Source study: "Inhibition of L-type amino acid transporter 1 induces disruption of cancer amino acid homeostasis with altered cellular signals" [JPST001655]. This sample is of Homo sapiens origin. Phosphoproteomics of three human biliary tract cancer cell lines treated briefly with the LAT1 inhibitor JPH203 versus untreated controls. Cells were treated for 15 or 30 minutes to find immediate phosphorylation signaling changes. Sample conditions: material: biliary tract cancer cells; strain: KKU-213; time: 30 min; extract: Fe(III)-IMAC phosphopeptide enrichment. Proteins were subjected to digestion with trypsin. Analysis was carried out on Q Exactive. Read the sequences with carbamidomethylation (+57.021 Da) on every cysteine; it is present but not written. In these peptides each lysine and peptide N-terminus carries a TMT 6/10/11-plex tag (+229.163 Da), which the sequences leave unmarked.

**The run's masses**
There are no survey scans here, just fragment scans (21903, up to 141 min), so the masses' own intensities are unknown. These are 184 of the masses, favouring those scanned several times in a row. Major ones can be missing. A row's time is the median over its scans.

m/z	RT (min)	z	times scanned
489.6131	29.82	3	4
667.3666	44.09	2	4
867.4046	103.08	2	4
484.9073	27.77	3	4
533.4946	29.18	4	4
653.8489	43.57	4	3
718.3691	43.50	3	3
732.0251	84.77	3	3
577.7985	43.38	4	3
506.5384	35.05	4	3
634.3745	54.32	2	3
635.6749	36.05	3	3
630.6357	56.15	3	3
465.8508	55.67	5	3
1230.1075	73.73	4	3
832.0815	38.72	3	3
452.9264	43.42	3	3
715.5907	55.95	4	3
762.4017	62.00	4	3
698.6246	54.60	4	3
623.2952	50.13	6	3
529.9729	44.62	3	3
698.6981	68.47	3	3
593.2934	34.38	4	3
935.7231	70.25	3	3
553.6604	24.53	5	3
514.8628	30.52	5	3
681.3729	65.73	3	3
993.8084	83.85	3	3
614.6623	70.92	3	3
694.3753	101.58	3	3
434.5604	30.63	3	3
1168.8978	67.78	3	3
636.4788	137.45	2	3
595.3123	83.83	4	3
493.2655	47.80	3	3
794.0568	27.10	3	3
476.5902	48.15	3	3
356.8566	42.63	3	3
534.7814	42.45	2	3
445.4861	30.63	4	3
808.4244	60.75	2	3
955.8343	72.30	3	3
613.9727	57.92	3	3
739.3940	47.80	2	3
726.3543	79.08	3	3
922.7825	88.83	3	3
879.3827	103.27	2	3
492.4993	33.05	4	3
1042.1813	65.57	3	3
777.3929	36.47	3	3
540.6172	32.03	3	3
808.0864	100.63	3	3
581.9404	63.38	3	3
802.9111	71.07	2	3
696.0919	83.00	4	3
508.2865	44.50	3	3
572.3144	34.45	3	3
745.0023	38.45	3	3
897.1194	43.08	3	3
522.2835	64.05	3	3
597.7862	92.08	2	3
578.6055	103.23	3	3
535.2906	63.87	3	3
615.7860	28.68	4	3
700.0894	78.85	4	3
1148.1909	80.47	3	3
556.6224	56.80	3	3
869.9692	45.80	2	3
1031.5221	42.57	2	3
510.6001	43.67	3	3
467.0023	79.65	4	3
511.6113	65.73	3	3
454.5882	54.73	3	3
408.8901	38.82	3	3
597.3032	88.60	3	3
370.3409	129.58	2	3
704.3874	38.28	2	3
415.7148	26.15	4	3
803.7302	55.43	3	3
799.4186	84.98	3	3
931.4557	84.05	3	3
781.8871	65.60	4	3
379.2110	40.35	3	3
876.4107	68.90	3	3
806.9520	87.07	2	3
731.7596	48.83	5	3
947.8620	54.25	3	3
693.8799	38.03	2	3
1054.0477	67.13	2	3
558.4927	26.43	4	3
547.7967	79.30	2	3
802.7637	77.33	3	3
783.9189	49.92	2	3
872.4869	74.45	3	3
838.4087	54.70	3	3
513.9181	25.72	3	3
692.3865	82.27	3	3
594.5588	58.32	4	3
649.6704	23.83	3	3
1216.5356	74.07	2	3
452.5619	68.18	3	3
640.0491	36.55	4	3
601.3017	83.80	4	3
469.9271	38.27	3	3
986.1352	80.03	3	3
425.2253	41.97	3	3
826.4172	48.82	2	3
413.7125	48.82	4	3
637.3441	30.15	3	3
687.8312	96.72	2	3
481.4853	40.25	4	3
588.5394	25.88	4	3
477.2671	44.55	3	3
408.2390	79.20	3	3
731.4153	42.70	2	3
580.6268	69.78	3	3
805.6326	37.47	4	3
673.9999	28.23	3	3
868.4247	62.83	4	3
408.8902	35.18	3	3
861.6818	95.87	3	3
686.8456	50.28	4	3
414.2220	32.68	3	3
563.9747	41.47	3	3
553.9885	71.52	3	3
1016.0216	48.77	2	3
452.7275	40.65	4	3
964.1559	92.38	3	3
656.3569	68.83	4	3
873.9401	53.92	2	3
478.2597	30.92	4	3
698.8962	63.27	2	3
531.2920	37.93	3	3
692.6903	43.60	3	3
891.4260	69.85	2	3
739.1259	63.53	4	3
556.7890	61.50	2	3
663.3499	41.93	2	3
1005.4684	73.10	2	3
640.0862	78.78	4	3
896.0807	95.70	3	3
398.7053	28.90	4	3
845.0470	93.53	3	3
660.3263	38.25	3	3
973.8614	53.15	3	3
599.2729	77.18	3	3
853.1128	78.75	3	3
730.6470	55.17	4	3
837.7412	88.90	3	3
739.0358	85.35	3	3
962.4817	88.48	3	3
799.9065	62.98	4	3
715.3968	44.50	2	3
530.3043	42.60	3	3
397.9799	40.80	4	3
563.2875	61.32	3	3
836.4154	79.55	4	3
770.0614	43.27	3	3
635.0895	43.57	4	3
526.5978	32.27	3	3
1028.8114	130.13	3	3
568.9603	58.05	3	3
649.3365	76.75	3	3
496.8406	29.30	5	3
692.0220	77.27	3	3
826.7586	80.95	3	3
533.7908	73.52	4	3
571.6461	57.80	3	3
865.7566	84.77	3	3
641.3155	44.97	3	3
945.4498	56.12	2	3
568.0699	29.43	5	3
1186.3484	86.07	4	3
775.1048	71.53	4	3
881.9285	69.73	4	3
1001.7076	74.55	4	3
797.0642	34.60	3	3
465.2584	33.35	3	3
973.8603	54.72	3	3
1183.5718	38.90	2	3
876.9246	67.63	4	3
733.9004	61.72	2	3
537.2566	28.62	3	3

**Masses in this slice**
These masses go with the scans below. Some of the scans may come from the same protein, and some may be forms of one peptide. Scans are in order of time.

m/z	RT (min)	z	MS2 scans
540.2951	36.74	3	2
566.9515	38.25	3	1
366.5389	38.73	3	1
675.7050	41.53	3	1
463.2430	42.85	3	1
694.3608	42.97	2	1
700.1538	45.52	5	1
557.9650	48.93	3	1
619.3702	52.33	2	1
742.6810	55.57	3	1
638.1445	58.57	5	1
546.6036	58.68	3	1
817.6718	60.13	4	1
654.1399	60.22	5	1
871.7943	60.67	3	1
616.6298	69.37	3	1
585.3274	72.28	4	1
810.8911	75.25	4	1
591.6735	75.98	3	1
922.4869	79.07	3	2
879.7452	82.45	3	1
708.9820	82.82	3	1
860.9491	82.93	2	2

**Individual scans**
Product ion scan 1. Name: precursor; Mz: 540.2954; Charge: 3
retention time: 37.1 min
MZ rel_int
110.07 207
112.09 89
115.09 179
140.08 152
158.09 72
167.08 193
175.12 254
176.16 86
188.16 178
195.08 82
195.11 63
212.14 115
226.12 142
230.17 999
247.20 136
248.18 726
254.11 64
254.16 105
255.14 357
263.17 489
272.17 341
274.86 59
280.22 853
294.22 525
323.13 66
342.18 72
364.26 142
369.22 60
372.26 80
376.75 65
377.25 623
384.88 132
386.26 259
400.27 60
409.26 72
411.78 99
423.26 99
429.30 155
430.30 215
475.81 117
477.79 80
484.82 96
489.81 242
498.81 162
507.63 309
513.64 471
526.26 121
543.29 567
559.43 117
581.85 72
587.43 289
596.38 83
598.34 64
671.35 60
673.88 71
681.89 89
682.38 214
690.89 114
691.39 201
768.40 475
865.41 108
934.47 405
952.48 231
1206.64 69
Match: KPS[+79.9663]PQPSSPR (confidence 0.99)
Source protein: Cyclin-K (CCNK, O75909)
Matched peaks:
112.09  imm R-NH3
158.09  y1-NH3
175.12  y1
230.17  cleaved tag
254.16  y2-H2O
255.14  y2-NH3
272.17  y2
294.22  b1 2+
342.18  y3-NH3
377.25  b3-H3PO4 2+
489.81  b5-H3PO4 2+
507.63  parent-H3PO4 3+
526.26  y5-NH3
543.29  y5
559.43  a1
581.85  b7-H3PO4 2+
587.43  b1
671.35  y6
768.40  y7
934.47  y9-H3PO4

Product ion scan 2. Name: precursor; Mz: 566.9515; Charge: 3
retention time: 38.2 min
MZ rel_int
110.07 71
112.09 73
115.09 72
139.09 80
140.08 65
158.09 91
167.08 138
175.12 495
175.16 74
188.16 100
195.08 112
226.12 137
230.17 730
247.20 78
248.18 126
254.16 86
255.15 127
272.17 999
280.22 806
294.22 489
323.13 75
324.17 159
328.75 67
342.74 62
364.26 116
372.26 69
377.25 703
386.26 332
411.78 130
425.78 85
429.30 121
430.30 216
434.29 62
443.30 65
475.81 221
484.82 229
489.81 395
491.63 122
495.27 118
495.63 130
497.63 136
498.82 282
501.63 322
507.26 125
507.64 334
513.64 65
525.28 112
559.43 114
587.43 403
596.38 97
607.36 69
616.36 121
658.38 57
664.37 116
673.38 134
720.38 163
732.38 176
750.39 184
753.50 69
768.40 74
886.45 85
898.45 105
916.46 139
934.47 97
Compared with scan 1, this peptide measures about 79.97 Da heavier. The peaks in common include that scan's b1, b1 2+, y1 and y2.
Match: KPS[+79.9663]PQPSS[+79.9663]PR (confidence 0.90) / KPS[+79.9663]PQPS[+79.9663]SPR (confidence 0.05)
The site of the modification is ambiguous.
Source protein: Cyclin-K (CCNK, O75909)
Matched peaks (best match):
112.09  imm R-NH3
158.09  y1-NH3
175.12  y1
230.17  cleaved tag
254.16  y2-H2O
255.15  y2-NH3
272.17  y2
294.22  b1 2+
342.74  b2 2+
377.25  b3-H3PO4 2+
425.78  b4-H3PO4 2+
489.81  b5-H3PO4 2+
525.28  y5-H3PO4
559.43  a1
587.43  b1
750.39  y7-H3PO4
753.50  b3-H3PO4

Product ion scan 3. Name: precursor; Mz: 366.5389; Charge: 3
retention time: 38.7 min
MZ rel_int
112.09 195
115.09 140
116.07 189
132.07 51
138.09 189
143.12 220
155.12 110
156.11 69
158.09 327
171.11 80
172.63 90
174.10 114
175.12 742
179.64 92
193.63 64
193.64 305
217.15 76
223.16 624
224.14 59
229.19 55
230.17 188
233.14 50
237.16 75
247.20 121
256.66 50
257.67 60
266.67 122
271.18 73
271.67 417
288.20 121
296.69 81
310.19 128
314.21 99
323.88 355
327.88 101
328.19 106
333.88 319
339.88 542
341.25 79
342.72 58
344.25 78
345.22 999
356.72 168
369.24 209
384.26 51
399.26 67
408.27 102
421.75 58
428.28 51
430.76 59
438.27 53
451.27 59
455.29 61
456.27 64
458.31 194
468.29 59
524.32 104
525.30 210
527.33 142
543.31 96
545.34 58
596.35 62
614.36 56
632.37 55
Match: RSS[+79.9663]IGLR (confidence 0.80) / RS[+79.9663]SIGLR (confidence 0.15)
The site of the modification is ambiguous.
Source protein: Cell division cycle-associated 7-like protein (CDCA7L, Q96GN5)
Matched peaks (best match):
112.09  imm R-NH3
143.12  int(IG-CO)
158.09  y1-NH3
171.11  int(IG)
175.12  y1
193.64  b1 2+
230.17  cleaved tag
237.16  b2 2+
271.18  y2-NH3
271.67  b3-H3PO4 2+
288.20  y2
328.19  y3-NH3
333.88  parent-H3PO4 3+
345.22  y3
356.72  b5-H3PO4 2+
455.29  b2-H2O
456.27  b2-NH3
458.31  y4
527.33  y5-H3PO4
614.36  y6-H3PO4

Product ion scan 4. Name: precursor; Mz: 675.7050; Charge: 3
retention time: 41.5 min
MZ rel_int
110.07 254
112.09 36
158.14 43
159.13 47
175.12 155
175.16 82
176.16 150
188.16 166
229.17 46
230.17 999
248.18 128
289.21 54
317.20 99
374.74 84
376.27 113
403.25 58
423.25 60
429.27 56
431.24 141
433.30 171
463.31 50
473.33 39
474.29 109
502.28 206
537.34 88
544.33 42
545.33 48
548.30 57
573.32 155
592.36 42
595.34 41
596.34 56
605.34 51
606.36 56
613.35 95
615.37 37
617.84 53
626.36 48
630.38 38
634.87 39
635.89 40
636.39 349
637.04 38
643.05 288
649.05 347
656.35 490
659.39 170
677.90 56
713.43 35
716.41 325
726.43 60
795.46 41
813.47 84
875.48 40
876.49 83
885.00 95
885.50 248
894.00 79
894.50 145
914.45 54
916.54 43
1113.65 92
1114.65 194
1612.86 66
Match: SNAAT[+79.9663]PTKGPEGK (confidence 0.99)
Source protein: Histone-lysine N-methyltransferase, H3 lysine-79 specific (DOT1L, Q8TEK3)
Matched peaks:
230.17  cleaved tag
289.21  a1
317.20  b1
376.27  y1
403.25  a2
431.24  b2
433.30  y2
474.29  a3
502.28  b3
537.34  y6 2+
544.33  y3-H2O
545.33  a4
573.32  b4
606.36  b8-H3PO4 2+
634.87  b9-H3PO4 2+
636.39  y8 2+
643.05  parent-H3PO4 3+
656.35  b5-H3PO4
659.39  y4
677.90  y9-H3PO4 2+
713.43  y10-H3PO4 2+
716.41  y5

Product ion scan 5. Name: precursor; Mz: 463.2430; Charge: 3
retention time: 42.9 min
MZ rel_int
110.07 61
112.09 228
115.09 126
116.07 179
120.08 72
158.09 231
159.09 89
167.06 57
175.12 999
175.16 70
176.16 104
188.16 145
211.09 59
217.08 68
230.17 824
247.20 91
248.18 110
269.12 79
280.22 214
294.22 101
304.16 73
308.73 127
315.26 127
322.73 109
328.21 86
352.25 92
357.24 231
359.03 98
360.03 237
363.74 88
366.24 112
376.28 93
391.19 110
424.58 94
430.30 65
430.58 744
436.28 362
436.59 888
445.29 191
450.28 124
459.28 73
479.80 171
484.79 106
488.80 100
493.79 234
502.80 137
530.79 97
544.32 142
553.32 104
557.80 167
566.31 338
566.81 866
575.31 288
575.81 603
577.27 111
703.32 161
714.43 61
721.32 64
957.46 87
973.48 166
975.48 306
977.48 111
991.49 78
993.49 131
Match: KGS[+79.9663]WSER (confidence 0.99)
Source protein: Dedicator of cytokinesis protein 7 (DOCK7, Q96N67)
Matched peaks:
112.09  imm R-NH3
158.09  y1-NH3
159.09  imm W
175.12  y1
230.17  cleaved tag
294.22  b1 2+
304.16  y2
322.73  b2 2+
357.24  b3-H3PO4 2+
391.19  y3
430.58  parent-H3PO4 3+
450.28  b4-H3PO4 2+
493.79  b5-H3PO4 2+
577.27  y4
703.32  y6-H3PO4

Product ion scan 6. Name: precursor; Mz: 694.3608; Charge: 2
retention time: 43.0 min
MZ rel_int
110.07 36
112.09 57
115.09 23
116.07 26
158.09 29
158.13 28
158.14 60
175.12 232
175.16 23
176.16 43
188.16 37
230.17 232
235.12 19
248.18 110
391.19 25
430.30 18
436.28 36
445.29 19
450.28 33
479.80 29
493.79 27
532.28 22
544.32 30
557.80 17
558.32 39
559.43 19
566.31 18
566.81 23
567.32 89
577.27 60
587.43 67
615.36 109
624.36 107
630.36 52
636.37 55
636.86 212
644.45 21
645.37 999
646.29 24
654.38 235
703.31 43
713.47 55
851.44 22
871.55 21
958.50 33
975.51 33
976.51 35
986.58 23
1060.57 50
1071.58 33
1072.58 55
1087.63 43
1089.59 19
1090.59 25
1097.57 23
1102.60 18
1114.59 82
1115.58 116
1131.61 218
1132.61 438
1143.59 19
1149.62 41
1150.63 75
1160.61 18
The same neutral mass as scan 5, at another charge and at about the same time. The peaks in common include scan 5's y1, y3 and y4.
Match: KGS[+79.9663]WSER (confidence 0.99)
Source protein: Dedicator of cytokinesis protein 7 (DOCK7, Q96N67)
Matched peaks:
112.09  imm R-NH3
158.09  y1-NH3
175.12  y1
230.17  cleaved tag
391.19  y3
450.28  b4-H3PO4 2+
493.79  b5-H3PO4 2+
558.32  b6-H3PO4 2+
559.43  a1
577.27  y4
587.43  b1
644.45  b2
645.37  parent-H3PO4 2+
646.29  y5-H3PO4
703.31  y6-H3PO4
713.47  b3-H3PO4
986.58  b5-H3PO4

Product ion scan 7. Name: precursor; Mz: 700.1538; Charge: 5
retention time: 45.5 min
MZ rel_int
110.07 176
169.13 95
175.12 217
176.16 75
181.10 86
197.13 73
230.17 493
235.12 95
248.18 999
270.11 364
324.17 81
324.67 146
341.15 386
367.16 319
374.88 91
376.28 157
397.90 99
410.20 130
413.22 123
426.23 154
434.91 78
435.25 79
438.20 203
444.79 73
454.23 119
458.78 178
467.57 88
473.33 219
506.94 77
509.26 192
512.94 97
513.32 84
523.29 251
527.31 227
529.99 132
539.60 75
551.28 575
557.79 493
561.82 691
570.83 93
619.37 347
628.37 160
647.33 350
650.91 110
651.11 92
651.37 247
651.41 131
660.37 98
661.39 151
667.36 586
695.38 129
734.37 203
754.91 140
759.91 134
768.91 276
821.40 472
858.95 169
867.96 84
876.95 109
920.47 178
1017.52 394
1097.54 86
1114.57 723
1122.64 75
Match: NSQKHS[+79.9663]PTSEPTPPGDALPPVSSPHTHR (confidence 0.75) / NSQKHSPTS[+79.9663]EPTPPGDALPPVSSPHTHR (confidence 0.05)
The site of the modification is ambiguous.
Source protein: Epidermal growth factor receptor kinase substrate 8-like protein 2 (EPS8L2, Q9H6S3)
Matched peaks (best match):
110.07  imm H
175.12  y1
230.17  cleaved tag
270.11  int(PGD)
324.17  y5 2+
341.15  int(PGDA)
367.16  int(PPGD)
413.22  y3
438.20  int(PPGDA)
454.23  int(PGDAL)
458.78  b4 2+
509.26  y9 2+
527.31  b5 2+
551.28  int(PPGDAL)
557.79  y10 2+
561.82  b6-H3PO4 2+
647.33  y5
734.37  y6
768.91  b10-H3PO4 2+
821.40  y7
867.96  b12-H3PO4 2+
920.47  y8
1017.52  y9
1097.54  y10-NH3
1114.57  y10
1122.64  b6-H3PO4

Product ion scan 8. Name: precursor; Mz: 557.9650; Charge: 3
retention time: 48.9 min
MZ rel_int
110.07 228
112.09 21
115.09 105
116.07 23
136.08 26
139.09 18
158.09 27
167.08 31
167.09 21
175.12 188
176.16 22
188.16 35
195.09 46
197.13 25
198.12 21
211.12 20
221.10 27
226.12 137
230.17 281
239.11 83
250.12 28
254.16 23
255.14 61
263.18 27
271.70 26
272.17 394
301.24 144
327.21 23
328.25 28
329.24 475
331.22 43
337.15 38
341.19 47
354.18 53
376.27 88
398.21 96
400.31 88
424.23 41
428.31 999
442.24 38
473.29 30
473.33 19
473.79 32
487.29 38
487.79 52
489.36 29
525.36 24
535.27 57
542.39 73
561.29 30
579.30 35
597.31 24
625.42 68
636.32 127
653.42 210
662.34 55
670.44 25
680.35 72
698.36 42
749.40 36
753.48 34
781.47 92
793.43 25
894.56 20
Match: VVPQQITHTS[+79.9663]PR (confidence 0.95)
Source protein: Histone deacetylase complex subunit SAP130 (SAP130, Q9H0E3)
Matched peaks:
110.07  imm H
112.09  imm R-NH3
158.09  y1-NH3
175.12  y1
197.13  int(VP)
198.12  int(PQ-CO)
211.12  int(TH-CO)
221.10  int(TH-H2O)
226.12  int(PQ)
230.17  cleaved tag
239.11  int(TH)
254.16  y2-H2O
255.14  y2-NH3
272.17  y2
301.24  a1
329.24  b1
341.19  y3-H3PO4
354.18  int(PQQ)
400.31  a2
428.31  b2
442.24  y4-H3PO4
525.36  b3
579.30  y5-H3PO4
625.42  a4
653.42  b4
680.35  y6-H3PO4
753.48  a5
781.47  b5
793.43  y7-H3PO4
894.56  b6

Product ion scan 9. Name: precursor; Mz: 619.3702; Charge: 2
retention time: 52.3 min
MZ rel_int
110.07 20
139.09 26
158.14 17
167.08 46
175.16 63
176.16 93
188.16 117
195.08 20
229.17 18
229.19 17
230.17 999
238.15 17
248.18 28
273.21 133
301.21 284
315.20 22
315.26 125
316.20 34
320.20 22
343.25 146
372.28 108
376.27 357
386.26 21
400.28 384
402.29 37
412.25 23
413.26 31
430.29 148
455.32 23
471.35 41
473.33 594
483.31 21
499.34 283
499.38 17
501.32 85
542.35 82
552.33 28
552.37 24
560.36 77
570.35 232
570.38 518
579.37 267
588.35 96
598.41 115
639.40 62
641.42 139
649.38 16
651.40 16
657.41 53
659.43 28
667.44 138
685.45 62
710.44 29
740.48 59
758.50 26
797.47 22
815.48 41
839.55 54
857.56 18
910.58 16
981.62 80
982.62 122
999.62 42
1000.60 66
Match: AVVVS[+79.9663]PK (confidence 0.99)
Source protein: Cyclin-K (CCNK, O75909) (or a close relative)
Matched peaks:
230.17  cleaved tag
273.21  a1
301.21  b1
372.28  a2
376.27  y1
400.28  b2
455.32  y2-H2O
471.35  a3
473.33  y2
499.34  b3
542.35  y3-H3PO4
570.38  parent-H3PO4 2+
598.41  b4
641.42  y4-H3PO4
667.44  b5-H3PO4
740.48  y5-H3PO4
839.55  y6-H3PO4

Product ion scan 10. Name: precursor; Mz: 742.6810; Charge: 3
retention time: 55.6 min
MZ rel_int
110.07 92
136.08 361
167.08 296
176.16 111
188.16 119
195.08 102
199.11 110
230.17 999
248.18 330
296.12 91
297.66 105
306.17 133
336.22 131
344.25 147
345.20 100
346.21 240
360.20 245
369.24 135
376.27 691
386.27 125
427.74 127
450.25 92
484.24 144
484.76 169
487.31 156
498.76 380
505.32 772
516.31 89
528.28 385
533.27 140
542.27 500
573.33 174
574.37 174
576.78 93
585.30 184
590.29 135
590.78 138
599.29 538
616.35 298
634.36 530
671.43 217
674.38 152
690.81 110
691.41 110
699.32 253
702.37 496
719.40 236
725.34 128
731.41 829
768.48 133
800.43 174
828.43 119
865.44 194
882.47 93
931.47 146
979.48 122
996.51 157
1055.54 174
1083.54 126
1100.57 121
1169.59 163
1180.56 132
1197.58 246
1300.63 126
Match: RFGEYNSNMS[+79.9663]PEEK (confidence 0.99)
Source protein: Nucleolar protein 14 (NOP14, P78316)
Matched peaks:
136.08  imm Y
230.17  cleaved tag
360.20  b4 2+
376.27  y1
386.27  b1
487.31  y2-H2O
498.76  b6 2+
505.32  y2
516.31  b2-NH3
533.27  b7-H2O 2+
542.27  b7 2+
573.33  b3-NH3
590.29  b8-H2O 2+
590.78  b8-NH3 2+
599.29  b8 2+
616.35  y3-H2O
634.36  y3
691.41  a4
699.32  b10-H3PO4 2+
702.37  b4-NH3
719.40  b4
731.41  y4
800.43  y5-H3PO4
865.44  b5-NH3
882.47  b5
931.47  y6-H3PO4
979.48  b6-NH3
996.51  b6
1055.54  a7
1083.54  b7
1169.59  a8
1180.56  b8-NH3
1197.58  b8

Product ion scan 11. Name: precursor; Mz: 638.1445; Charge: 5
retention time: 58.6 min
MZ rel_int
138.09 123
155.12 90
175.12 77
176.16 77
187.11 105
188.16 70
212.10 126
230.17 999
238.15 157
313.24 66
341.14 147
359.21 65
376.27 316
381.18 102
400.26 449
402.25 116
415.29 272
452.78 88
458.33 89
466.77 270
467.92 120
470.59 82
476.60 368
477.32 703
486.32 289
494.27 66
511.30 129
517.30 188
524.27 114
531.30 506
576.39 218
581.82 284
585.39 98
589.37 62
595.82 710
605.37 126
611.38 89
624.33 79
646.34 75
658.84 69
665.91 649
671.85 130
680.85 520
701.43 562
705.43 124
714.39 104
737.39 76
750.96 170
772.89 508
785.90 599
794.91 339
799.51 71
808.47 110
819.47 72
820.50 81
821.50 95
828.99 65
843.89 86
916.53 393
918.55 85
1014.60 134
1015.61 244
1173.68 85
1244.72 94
Match: ESKEEETS[+79.9663]IDVAGKPNEVTK (confidence 0.85) / ESKEEET[+79.9663]SIDVAGKPNEVTK (confidence 0.10)
The site of the modification is ambiguous.
Source protein: Monocarboxylate transporter 1 (SLC16A1, P53985)
Matched peaks (best match):
212.10  int(PN)
230.17  cleaved tag
341.14  int(PNE)
359.21  b1
376.27  y1
402.25  b3 2+
415.29  int(GK)
466.77  b4 2+
477.32  y2
486.32  int(AGK)
531.30  b5 2+
576.39  y3
585.39  int(VAGK)
595.82  b6 2+
646.34  b7 2+
665.91  y8 2+
680.85  b8-H3PO4 2+
701.43  y9 2+
705.43  y4
737.39  b9-H3PO4 2+
750.96  y10 2+
794.91  b10-H3PO4 2+
808.47  y11 2+
819.47  y5
843.89  b10 2+
916.53  y6

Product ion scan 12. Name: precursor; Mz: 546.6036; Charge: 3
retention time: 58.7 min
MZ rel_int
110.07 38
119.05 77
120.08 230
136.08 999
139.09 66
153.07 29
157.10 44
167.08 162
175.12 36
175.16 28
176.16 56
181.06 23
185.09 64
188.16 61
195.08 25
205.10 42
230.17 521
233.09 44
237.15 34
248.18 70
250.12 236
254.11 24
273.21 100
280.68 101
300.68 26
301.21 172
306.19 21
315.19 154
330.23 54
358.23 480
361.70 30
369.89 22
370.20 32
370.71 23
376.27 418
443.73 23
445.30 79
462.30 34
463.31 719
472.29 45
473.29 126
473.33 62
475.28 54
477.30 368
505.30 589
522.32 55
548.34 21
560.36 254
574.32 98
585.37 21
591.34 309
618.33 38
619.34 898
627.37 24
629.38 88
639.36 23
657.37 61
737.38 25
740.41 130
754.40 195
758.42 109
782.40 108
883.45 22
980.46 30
Match: AGFNYES[+79.9663]PSK (confidence 0.99)
Source protein: Zinc finger transcription factor Trps1 (TRPS1, Q9UHF7)
Matched peaks:
120.08  imm F
136.08  imm Y
157.10  int(PS-CO)
167.08  int(PS-H2O)
185.09  int(PS)
205.10  int(GF)
230.17  cleaved tag
273.21  a1
280.68  y3 2+
301.21  b1
315.19  y4-H3PO4 2+
330.23  a2
358.23  b2
376.27  y1
445.30  y2-H2O
463.31  y2
477.30  a3
505.30  b3
560.36  y3
591.34  a4
619.34  b4
629.38  y4-H3PO4
754.40  a5
758.42  y5-H3PO4
782.40  b5
980.46  b7-H3PO4

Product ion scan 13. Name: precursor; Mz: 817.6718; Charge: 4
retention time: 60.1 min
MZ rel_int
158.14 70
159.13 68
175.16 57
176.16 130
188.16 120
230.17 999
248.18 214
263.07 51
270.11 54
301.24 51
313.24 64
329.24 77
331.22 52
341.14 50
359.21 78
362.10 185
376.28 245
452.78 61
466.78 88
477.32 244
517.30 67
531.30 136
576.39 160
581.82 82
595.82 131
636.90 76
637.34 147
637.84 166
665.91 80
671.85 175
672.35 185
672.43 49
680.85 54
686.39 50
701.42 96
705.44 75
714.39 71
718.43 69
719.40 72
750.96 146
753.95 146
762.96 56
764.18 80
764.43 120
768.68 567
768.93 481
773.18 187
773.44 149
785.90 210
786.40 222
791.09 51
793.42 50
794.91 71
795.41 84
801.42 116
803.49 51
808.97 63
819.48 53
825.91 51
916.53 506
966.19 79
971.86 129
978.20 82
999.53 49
Match: ESKEEET[+79.9663]S[+79.9663]IDVAGKPNEVTK picked at isotope +1 (confidence 0.99)
Source protein: Monocarboxylate transporter 1 (SLC16A1, P53985)
Matched peaks:
230.17  cleaved tag
331.22  a1
341.14  int(PNE)
359.21  b1
376.28  y1
466.78  b4 2+
477.32  y2
531.30  b5 2+
576.39  y3
595.82  b6 2+
637.34  b7-H3PO4 2+
637.84  b7-H3PO4 2+ 13C
665.91  y8 2+
701.42  y9 2+
705.44  y4
750.96  y10 2+
819.48  y5
916.53  y6

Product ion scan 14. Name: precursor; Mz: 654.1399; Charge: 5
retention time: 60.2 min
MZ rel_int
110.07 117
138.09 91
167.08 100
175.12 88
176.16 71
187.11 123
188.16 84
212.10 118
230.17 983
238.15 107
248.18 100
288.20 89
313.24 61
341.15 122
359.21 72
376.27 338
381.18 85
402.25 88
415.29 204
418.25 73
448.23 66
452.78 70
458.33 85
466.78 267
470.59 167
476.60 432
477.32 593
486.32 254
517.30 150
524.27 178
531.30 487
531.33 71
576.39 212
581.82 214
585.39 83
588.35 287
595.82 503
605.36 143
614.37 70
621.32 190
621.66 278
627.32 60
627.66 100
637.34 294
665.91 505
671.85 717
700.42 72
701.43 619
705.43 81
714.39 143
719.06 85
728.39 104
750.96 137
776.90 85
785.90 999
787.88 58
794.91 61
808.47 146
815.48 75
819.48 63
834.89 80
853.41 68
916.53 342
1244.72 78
Compared with scan 11, this peptide measures about 79.98 Da heavier. Recurring here: that scan's y3, y4, y5, y6, y8 2+, y9 2+, y10 2+ and y11 2+.
Match: ESKEEET[+79.9663]S[+79.9663]IDVAGKPNEVTK (confidence 0.99)
Source protein: Monocarboxylate transporter 1 (SLC16A1, P53985)
Matched peaks:
230.17  cleaved tag
341.15  int(PNE)
359.21  b1
376.27  y1
402.25  b3 2+
418.25  a2
466.78  b4 2+
477.32  y2
486.32  int(AGK)
531.30  b5 2+
576.39  y3
585.39  int(VAGK)
595.82  b6 2+
637.34  b7-H3PO4 2+
665.91  y8 2+
701.43  y9 2+
705.43  y4
750.96  y10 2+
808.47  y11 2+
819.48  y5
834.89  b10-H3PO4 2+
916.53  y6

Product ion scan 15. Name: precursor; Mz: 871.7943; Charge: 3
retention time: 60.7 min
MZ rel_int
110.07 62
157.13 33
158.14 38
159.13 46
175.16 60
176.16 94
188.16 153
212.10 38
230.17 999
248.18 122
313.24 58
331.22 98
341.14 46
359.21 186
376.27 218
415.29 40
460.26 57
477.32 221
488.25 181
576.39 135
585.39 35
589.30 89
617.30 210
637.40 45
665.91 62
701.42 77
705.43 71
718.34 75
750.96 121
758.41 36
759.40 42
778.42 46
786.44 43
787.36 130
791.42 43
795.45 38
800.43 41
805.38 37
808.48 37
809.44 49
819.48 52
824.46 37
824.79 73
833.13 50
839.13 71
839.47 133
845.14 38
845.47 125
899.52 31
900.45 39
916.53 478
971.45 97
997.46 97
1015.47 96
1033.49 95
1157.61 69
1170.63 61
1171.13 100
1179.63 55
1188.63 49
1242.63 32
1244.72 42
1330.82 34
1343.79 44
Compared with scan 11, this peptide measures about 573.33 Da lighter. Recurring here: that scan's y3, y4, y5, y6, y8 2+, y9 2+, y10 2+ and y11 2+.
Match: EEETS[+79.9663]IDVAGKPNEVTK (confidence 0.98)
Source protein: Monocarboxylate transporter 1 (SLC16A1, P53985)
Matched peaks:
212.10  int(PN)
230.17  cleaved tag
331.22  a1
341.14  int(PNE)
359.21  b1
376.27  y1
415.29  int(GK)
460.26  a2
477.32  y2
488.25  b2
576.39  y3
585.39  int(VAGK)
589.30  a3
617.30  b3
637.40  y7 2+
665.91  y8 2+
701.42  y9 2+
705.43  y4
718.34  b4
750.96  y10 2+
787.36  b5-H3PO4
800.43  b11-H3PO4 2+
808.48  y11 2+
819.48  y5
839.13  parent-H3PO4 3+
839.47  parent-H3PO4 3+ 13C
899.52  y13-H3PO4 2+
900.45  b6-H3PO4
916.53  y6
1015.47  b7-H3PO4

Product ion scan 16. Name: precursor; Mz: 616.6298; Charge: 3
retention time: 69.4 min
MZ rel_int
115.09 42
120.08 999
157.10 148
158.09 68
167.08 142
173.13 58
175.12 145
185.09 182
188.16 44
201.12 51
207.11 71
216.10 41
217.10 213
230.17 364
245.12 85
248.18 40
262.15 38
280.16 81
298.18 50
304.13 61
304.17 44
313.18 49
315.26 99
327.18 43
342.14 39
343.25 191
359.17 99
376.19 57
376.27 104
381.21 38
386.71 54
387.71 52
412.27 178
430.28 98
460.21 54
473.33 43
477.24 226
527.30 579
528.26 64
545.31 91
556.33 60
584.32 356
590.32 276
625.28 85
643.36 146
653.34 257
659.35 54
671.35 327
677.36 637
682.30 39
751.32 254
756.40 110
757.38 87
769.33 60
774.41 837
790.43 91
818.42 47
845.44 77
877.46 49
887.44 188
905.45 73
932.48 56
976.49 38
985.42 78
Match: LS[+79.9663]N[+0.9840]GSFSAPSLTNSR (confidence 0.90)
Source protein: Serine/threonine-protein kinase D3 (PRKD3, O94806)
Matched peaks:
120.08  imm F
157.10  int(PS-CO)
158.09  y1-NH3
167.08  int(PS-H2O)
173.13  int(SL-CO)
175.12  y1
185.09  int(PS)
201.12  int(SL)
216.10  int(TN)
230.17  cleaved tag
245.12  y2-NH3
262.15  y2
280.16  int(PSL-H2O)
298.18  int(PSL)
315.26  a1
343.25  b1
359.17  y3-NH3
376.19  y3
387.71  y7 2+
412.27  b2-H3PO4
460.21  y4-NH3
477.24  y4
527.30  b3-H3PO4
584.32  b4-H3PO4
590.32  y5
625.28  b3
659.35  y6-H2O
671.35  b5-H3PO4
677.36  y6
682.30  b4
751.32  b5-H2O
756.40  y7-H2O
757.38  y7-NH3
769.33  b5
774.41  y7
818.42  b6-H3PO4
845.44  y8
905.45  b7-H3PO4
932.48  y9
976.49  b8-H3PO4
985.42  b7-H2O

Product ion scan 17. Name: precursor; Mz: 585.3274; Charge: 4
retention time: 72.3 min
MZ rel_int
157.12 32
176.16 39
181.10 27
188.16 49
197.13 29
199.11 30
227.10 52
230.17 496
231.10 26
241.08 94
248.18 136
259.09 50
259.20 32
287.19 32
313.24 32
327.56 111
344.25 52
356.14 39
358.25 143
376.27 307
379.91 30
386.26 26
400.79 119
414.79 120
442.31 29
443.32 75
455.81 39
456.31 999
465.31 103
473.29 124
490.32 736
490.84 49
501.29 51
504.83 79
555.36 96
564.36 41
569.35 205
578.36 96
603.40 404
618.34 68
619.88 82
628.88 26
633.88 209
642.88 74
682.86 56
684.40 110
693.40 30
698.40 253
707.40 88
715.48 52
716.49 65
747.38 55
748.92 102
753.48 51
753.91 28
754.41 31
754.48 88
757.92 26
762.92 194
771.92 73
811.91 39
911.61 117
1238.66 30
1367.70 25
Match: GAKLT[+79.9663]PEEEEILNK (confidence 0.99)
Source protein: Small ribosomal subunit protein eS8 (RPS8, P62241)
Matched peaks:
199.11  int(PE-CO)
227.10  int(PE)
230.17  cleaved tag
231.10  int(EE-CO)
241.08  int(EE-H2O)
259.09  int(EE)
259.20  a1
287.19  b1
356.14  int(PEE)
358.25  b3 2+
376.27  y1
414.79  b4 2+
456.31  b5-H3PO4 2+
473.29  y2-NH3
490.32  y2
504.83  b6-H3PO4 2+
569.35  b7-H3PO4 2+
603.40  y3
618.34  b7 2+
633.88  b8-H3PO4 2+
682.86  b8 2+
698.40  b9-H3PO4 2+
715.48  b3
716.49  y4
747.38  b9 2+
762.92  b10-H3PO4 2+
811.91  b10 2+
911.61  b5-H3PO4

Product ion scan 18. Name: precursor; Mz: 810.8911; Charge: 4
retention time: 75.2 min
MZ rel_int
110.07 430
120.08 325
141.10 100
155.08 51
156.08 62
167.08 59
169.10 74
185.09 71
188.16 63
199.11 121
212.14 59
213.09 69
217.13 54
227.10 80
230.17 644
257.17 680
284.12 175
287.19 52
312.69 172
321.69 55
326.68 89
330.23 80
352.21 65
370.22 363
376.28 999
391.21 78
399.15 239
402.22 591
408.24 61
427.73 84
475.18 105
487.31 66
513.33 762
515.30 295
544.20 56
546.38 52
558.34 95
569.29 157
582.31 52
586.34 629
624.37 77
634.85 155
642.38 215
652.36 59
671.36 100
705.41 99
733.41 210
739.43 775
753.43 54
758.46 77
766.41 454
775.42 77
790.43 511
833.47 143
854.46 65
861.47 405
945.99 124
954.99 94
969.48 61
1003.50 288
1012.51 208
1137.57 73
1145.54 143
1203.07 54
Match: GDLAFGAPGPRPPS[+79.9663]PFDDPADDPEHK (confidence 0.99)
Source protein: Mediator of RNA polymerase II transcription subunit 12 (MED12, Q93074)
Matched peaks:
110.07  imm H
120.08  imm F
141.10  int(AP-CO)
155.08  int(PG)
169.10  int(AP)
185.09  int(DP-CO)
199.11  int(PE-CO)
213.09  int(DP)
227.10  int(PE)
230.17  cleaved tag
257.17  y2 2+
284.12  int(DPA)
287.19  b1
312.69  y3-H2O 2+
321.69  y3 2+
370.22  y4 2+
376.28  y1
399.15  int(DDPA)
402.22  b2
408.24  int(PGPR)
427.73  y5 2+
475.18  int(PFDD)
487.31  a3
513.33  y2
515.30  b3
558.34  a4
569.29  y8 2+
586.34  b4
624.37  y3-H2O
634.85  b11 2+
642.38  y3
705.41  a5
733.41  b5
739.43  y4
766.41  b14-H3PO4 2+
790.43  b6
833.47  a7
854.46  y5
861.47  b7
945.99  b17-H3PO4 2+
969.48  y6
1003.50  b18-H3PO4 2+
1137.57  y8

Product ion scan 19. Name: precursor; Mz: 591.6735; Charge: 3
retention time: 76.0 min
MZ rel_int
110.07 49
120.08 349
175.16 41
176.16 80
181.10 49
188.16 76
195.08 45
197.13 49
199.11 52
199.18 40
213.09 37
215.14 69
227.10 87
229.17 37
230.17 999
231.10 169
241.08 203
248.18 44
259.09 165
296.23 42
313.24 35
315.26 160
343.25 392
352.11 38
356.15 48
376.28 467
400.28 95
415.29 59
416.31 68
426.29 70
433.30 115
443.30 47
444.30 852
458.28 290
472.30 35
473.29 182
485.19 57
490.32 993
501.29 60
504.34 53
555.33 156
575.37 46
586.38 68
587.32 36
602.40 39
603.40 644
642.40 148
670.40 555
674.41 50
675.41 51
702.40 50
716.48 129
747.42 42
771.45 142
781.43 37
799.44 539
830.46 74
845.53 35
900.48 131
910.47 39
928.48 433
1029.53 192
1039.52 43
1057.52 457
Relative to scan 17, this peptide measures about 565.28 Da lighter. Shared peaks include scan 17's y1, y2, y3 and y4.
Match: LTPEEEEILNK (confidence 0.99)
Source protein: Small ribosomal subunit protein eS8 (RPS8, P62241)
Matched peaks:
181.10  int(TP-H2O)
199.11  int(TP)
227.10  int(PE)
230.17  cleaved tag
231.10  int(EE-CO)
241.08  int(EE-H2O)
259.09  int(EE)
315.26  a1
343.25  b1
356.15  int(PEE)
376.28  y1
416.31  a2
426.29  b2-H2O
444.30  b2
473.29  y2-NH3
485.19  int(PEEE)
490.32  y2
586.38  y3-NH3
603.40  y3
642.40  a4
670.40  b4
716.48  y4
771.45  a5
781.43  b5-H2O
799.44  b5
845.53  y5
900.48  a6
910.47  b6-H2O
928.48  b6
1029.53  a7
1039.52  b7-H2O
1057.52  b7

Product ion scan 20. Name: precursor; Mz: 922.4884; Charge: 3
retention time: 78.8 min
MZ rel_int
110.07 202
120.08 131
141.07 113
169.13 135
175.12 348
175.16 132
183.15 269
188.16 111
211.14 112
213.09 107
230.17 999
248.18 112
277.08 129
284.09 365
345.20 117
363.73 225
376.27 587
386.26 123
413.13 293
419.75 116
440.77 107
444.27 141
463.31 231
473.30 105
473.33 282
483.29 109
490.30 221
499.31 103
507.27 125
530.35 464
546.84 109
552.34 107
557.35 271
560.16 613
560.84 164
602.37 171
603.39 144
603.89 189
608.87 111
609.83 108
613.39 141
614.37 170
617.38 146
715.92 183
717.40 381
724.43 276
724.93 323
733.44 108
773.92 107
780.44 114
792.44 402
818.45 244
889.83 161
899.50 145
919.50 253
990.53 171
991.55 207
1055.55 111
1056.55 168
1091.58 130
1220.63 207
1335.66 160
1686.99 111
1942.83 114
Match: ERPRS[+79.9663]AVLLVDETATTPIFANR (confidence 0.99)
Source protein: A-kinase anchor protein 13 (AKAP13, Q12802)
Matched peaks:
120.08  imm F
175.12  y1
230.17  cleaved tag
507.27  y4
560.84  b8-H3PO4 2+
609.83  b8 2+
617.38  b9-H3PO4 2+
715.92  b10 2+
717.40  y6
724.43  b11-H3PO4 2+
724.93  b11-H3PO4 2+ 13C
818.45  y7
889.83  parent-H3PO4 3+
919.50  y8
990.53  y9
1091.58  y10
1220.63  y11
1335.66  y12

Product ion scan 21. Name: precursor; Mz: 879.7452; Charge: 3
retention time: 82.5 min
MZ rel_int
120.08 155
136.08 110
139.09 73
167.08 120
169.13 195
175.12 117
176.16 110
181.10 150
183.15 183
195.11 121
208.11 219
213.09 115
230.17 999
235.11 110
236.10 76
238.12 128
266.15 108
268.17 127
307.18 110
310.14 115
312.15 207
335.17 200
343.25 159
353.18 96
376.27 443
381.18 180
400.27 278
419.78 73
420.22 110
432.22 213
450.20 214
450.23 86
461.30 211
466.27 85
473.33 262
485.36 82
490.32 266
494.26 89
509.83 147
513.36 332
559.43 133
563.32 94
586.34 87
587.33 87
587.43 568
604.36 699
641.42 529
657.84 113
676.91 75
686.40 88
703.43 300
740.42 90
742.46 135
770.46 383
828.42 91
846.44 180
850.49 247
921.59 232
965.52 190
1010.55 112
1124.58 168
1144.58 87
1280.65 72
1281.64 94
Match: LGLQEGS[+79.9663]NNSS[+79.9663]PVDFVNNK (confidence 0.70) / LGLQEGS[+79.9663]NNS[+79.9663]SPVDFVNNK (confidence 0.15) / LGLQEGSNNS[+79.9663]S[+79.9663]PVDFVNNK (confidence 0.05)
The site of the modification is ambiguous.
Source protein: Sperm-associated antigen 5 (SPAG5, Q96R06)
Matched peaks (best match):
120.08  imm F
230.17  cleaved tag
312.15  int(PVD)
343.25  b1
376.27  y1
400.27  b2
485.36  a3
490.32  y2
513.36  b3
587.33  y3-NH3
604.36  y3
641.42  b4
686.40  y4-NH3
703.43  y4
742.46  a5
770.46  b5
850.49  y5
965.52  y6
1010.55  b8-H3PO4
1124.58  b9-H3PO4

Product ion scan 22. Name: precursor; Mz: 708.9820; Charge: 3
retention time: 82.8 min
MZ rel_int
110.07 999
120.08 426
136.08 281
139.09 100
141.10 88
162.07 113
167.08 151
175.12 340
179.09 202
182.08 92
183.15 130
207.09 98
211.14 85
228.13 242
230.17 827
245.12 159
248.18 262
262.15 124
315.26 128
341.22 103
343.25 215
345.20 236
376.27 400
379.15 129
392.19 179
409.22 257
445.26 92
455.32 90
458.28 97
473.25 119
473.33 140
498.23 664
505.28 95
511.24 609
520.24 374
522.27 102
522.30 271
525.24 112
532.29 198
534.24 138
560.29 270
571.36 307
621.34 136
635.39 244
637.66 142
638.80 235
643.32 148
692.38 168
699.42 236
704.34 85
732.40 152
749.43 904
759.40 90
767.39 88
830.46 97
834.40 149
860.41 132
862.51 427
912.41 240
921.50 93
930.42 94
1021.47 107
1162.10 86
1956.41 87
Match: DQSTS[+79.9663]MS[+79.9663]HINLLFSR (confidence 0.40) / DQST[+79.9663]SMS[+79.9663]HINLLFSR (confidence 0.40) / DQST[+79.9663]S[+79.9663]MSHINLLFSR (confidence 0.15)
The site of the modification is ambiguous.
Source protein: Protein FAM171A1 (FAM171A1, Q5VUB5)
Matched peaks (best match):
110.07  imm H
120.08  imm F
175.12  y1
230.17  cleaved tag
245.12  y2-NH3
262.15  y2
341.22  int(INL)
345.20  b1
392.19  y3-NH3
409.22  y3
445.26  a2
473.25  b2
505.28  y4-NH3
522.30  y4
532.29  a3
560.29  b3
635.39  y5
643.32  b4-H2O
732.40  y6-NH3
749.43  y6
862.51  y7

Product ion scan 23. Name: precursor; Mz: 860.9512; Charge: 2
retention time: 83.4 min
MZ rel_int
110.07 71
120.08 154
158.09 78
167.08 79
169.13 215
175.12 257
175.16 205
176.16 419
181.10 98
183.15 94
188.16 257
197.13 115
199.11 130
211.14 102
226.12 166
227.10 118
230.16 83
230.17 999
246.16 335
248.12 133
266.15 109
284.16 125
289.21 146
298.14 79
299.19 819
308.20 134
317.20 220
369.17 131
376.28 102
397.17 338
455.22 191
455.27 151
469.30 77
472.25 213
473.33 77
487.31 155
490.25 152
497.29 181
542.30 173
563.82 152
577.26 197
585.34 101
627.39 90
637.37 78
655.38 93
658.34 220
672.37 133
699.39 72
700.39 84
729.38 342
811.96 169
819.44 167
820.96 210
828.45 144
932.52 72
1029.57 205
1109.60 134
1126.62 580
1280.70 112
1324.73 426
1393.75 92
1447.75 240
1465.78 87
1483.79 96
Match: S[+79.9663]PTPPLFSLPEAR (confidence 0.99)
Source protein: THO complex subunit 1 (THOC1, Q96FV9)
Matched peaks:
120.08  imm F
158.09  y1-NH3
175.12  y1
230.17  cleaved tag
246.16  y2
298.14  int(PEA)
308.20  int(PPL)
369.17  a1
397.17  b1
455.22  y4-NH3
455.27  int(PPLF)
472.25  y4
497.29  b3-H3PO4
542.30  int(PPLFS)
563.82  y10 2+
577.26  b3-H2O
585.34  y5
655.38  int(PPLFSL)
672.37  y6
811.96  parent-H3PO4 2+
819.44  y7
932.52  y8
1029.57  y9
1109.60  y10-NH3
1126.62  y10
1324.73  y12

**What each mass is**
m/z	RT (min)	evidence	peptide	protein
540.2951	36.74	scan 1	KPS[+79.9663]PQPSSPR	CCNK
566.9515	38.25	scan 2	KPS[+79.9663]PQPSS[+79.9663]PR (site uncertain)	CCNK
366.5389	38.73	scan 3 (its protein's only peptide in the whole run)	RSS[+79.9663]IGLR (site uncertain)	CDCA7L (rests on one peptide)
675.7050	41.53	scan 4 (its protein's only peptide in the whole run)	SNAAT[+79.9663]PTKGPEGK	DOT1L (rests on one peptide)
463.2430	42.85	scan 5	KGS[+79.9663]WSER	DOCK7
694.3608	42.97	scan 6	KGS[+79.9663]WSER	DOCK7
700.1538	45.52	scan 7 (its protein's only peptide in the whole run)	NSQKHS[+79.9663]PTSEPTPPGDALPPVSSPHTHR (site uncertain)	EPS8L2 (rests on one peptide)
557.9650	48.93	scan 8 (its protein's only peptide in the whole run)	VVPQQITHTS[+79.9663]PR	SAP130 (rests on one peptide)
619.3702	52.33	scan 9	AVVVS[+79.9663]PK	CCNK (or a close relative)
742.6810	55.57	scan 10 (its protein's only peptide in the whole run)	RFGEYNSNMS[+79.9663]PEEK	NOP14 (rests on one peptide)
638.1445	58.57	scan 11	ESKEEETS[+79.9663]IDVAGKPNEVTK (site uncertain)	SLC16A1
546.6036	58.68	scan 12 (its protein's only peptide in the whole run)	AGFNYES[+79.9663]PSK	TRPS1 (rests on one peptide)
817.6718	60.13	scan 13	ESKEEET[+79.9663]S[+79.9663]IDVAGKPNEVTK picked at isotope +1	SLC16A1
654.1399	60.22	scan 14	ESKEEET[+79.9663]S[+79.9663]IDVAGKPNEVTK	SLC16A1
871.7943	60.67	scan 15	EEETS[+79.9663]IDVAGKPNEVTK	SLC16A1
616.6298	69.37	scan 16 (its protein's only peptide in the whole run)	LS[+79.9663]N[+0.9840]GSFSAPSLTNSR	PRKD3 (rests on one peptide)
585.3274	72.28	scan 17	GAKLT[+79.9663]PEEEEILNK	RPS8
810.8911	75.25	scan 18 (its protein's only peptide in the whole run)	GDLAFGAPGPRPPS[+79.9663]PFDDPADDPEHK	MED12 (rests on one peptide)
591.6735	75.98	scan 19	LTPEEEEILNK	RPS8
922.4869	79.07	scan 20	ERPRS[+79.9663]AVLLVDETATTPIFANR	AKAP13
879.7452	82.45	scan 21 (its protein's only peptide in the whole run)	LGLQEGS[+79.9663]NNSS[+79.9663]PVDFVNNK (site uncertain)	SPAG5 (rests on one peptide)
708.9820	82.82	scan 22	DQSTS[+79.9663]MS[+79.9663]HINLLFSR (site uncertain)	FAM171A1
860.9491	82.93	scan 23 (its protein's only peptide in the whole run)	S[+79.9663]PTPPLFSLPEAR	THOC1 (rests on one peptide)

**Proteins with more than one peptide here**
- Scans 1, 2 and 9: 2 peptides of Cyclin-K (CCNK, O75909). These scans cover residues 322-331 and 336-342 of its 580 residues. 1 of the peptides could also come from a close relative.
- Scans 11, 13, 14 and 15: 2 peptides of Monocarboxylate transporter 1 (SLC16A1, P53985). These scans cover residues 460-479 of its 500 residues.
- Scans 17 and 19: 2 peptides of Small ribosomal subunit protein eS8 (RPS8, P62241). These scans cover residues 126-139 of its 208 residues.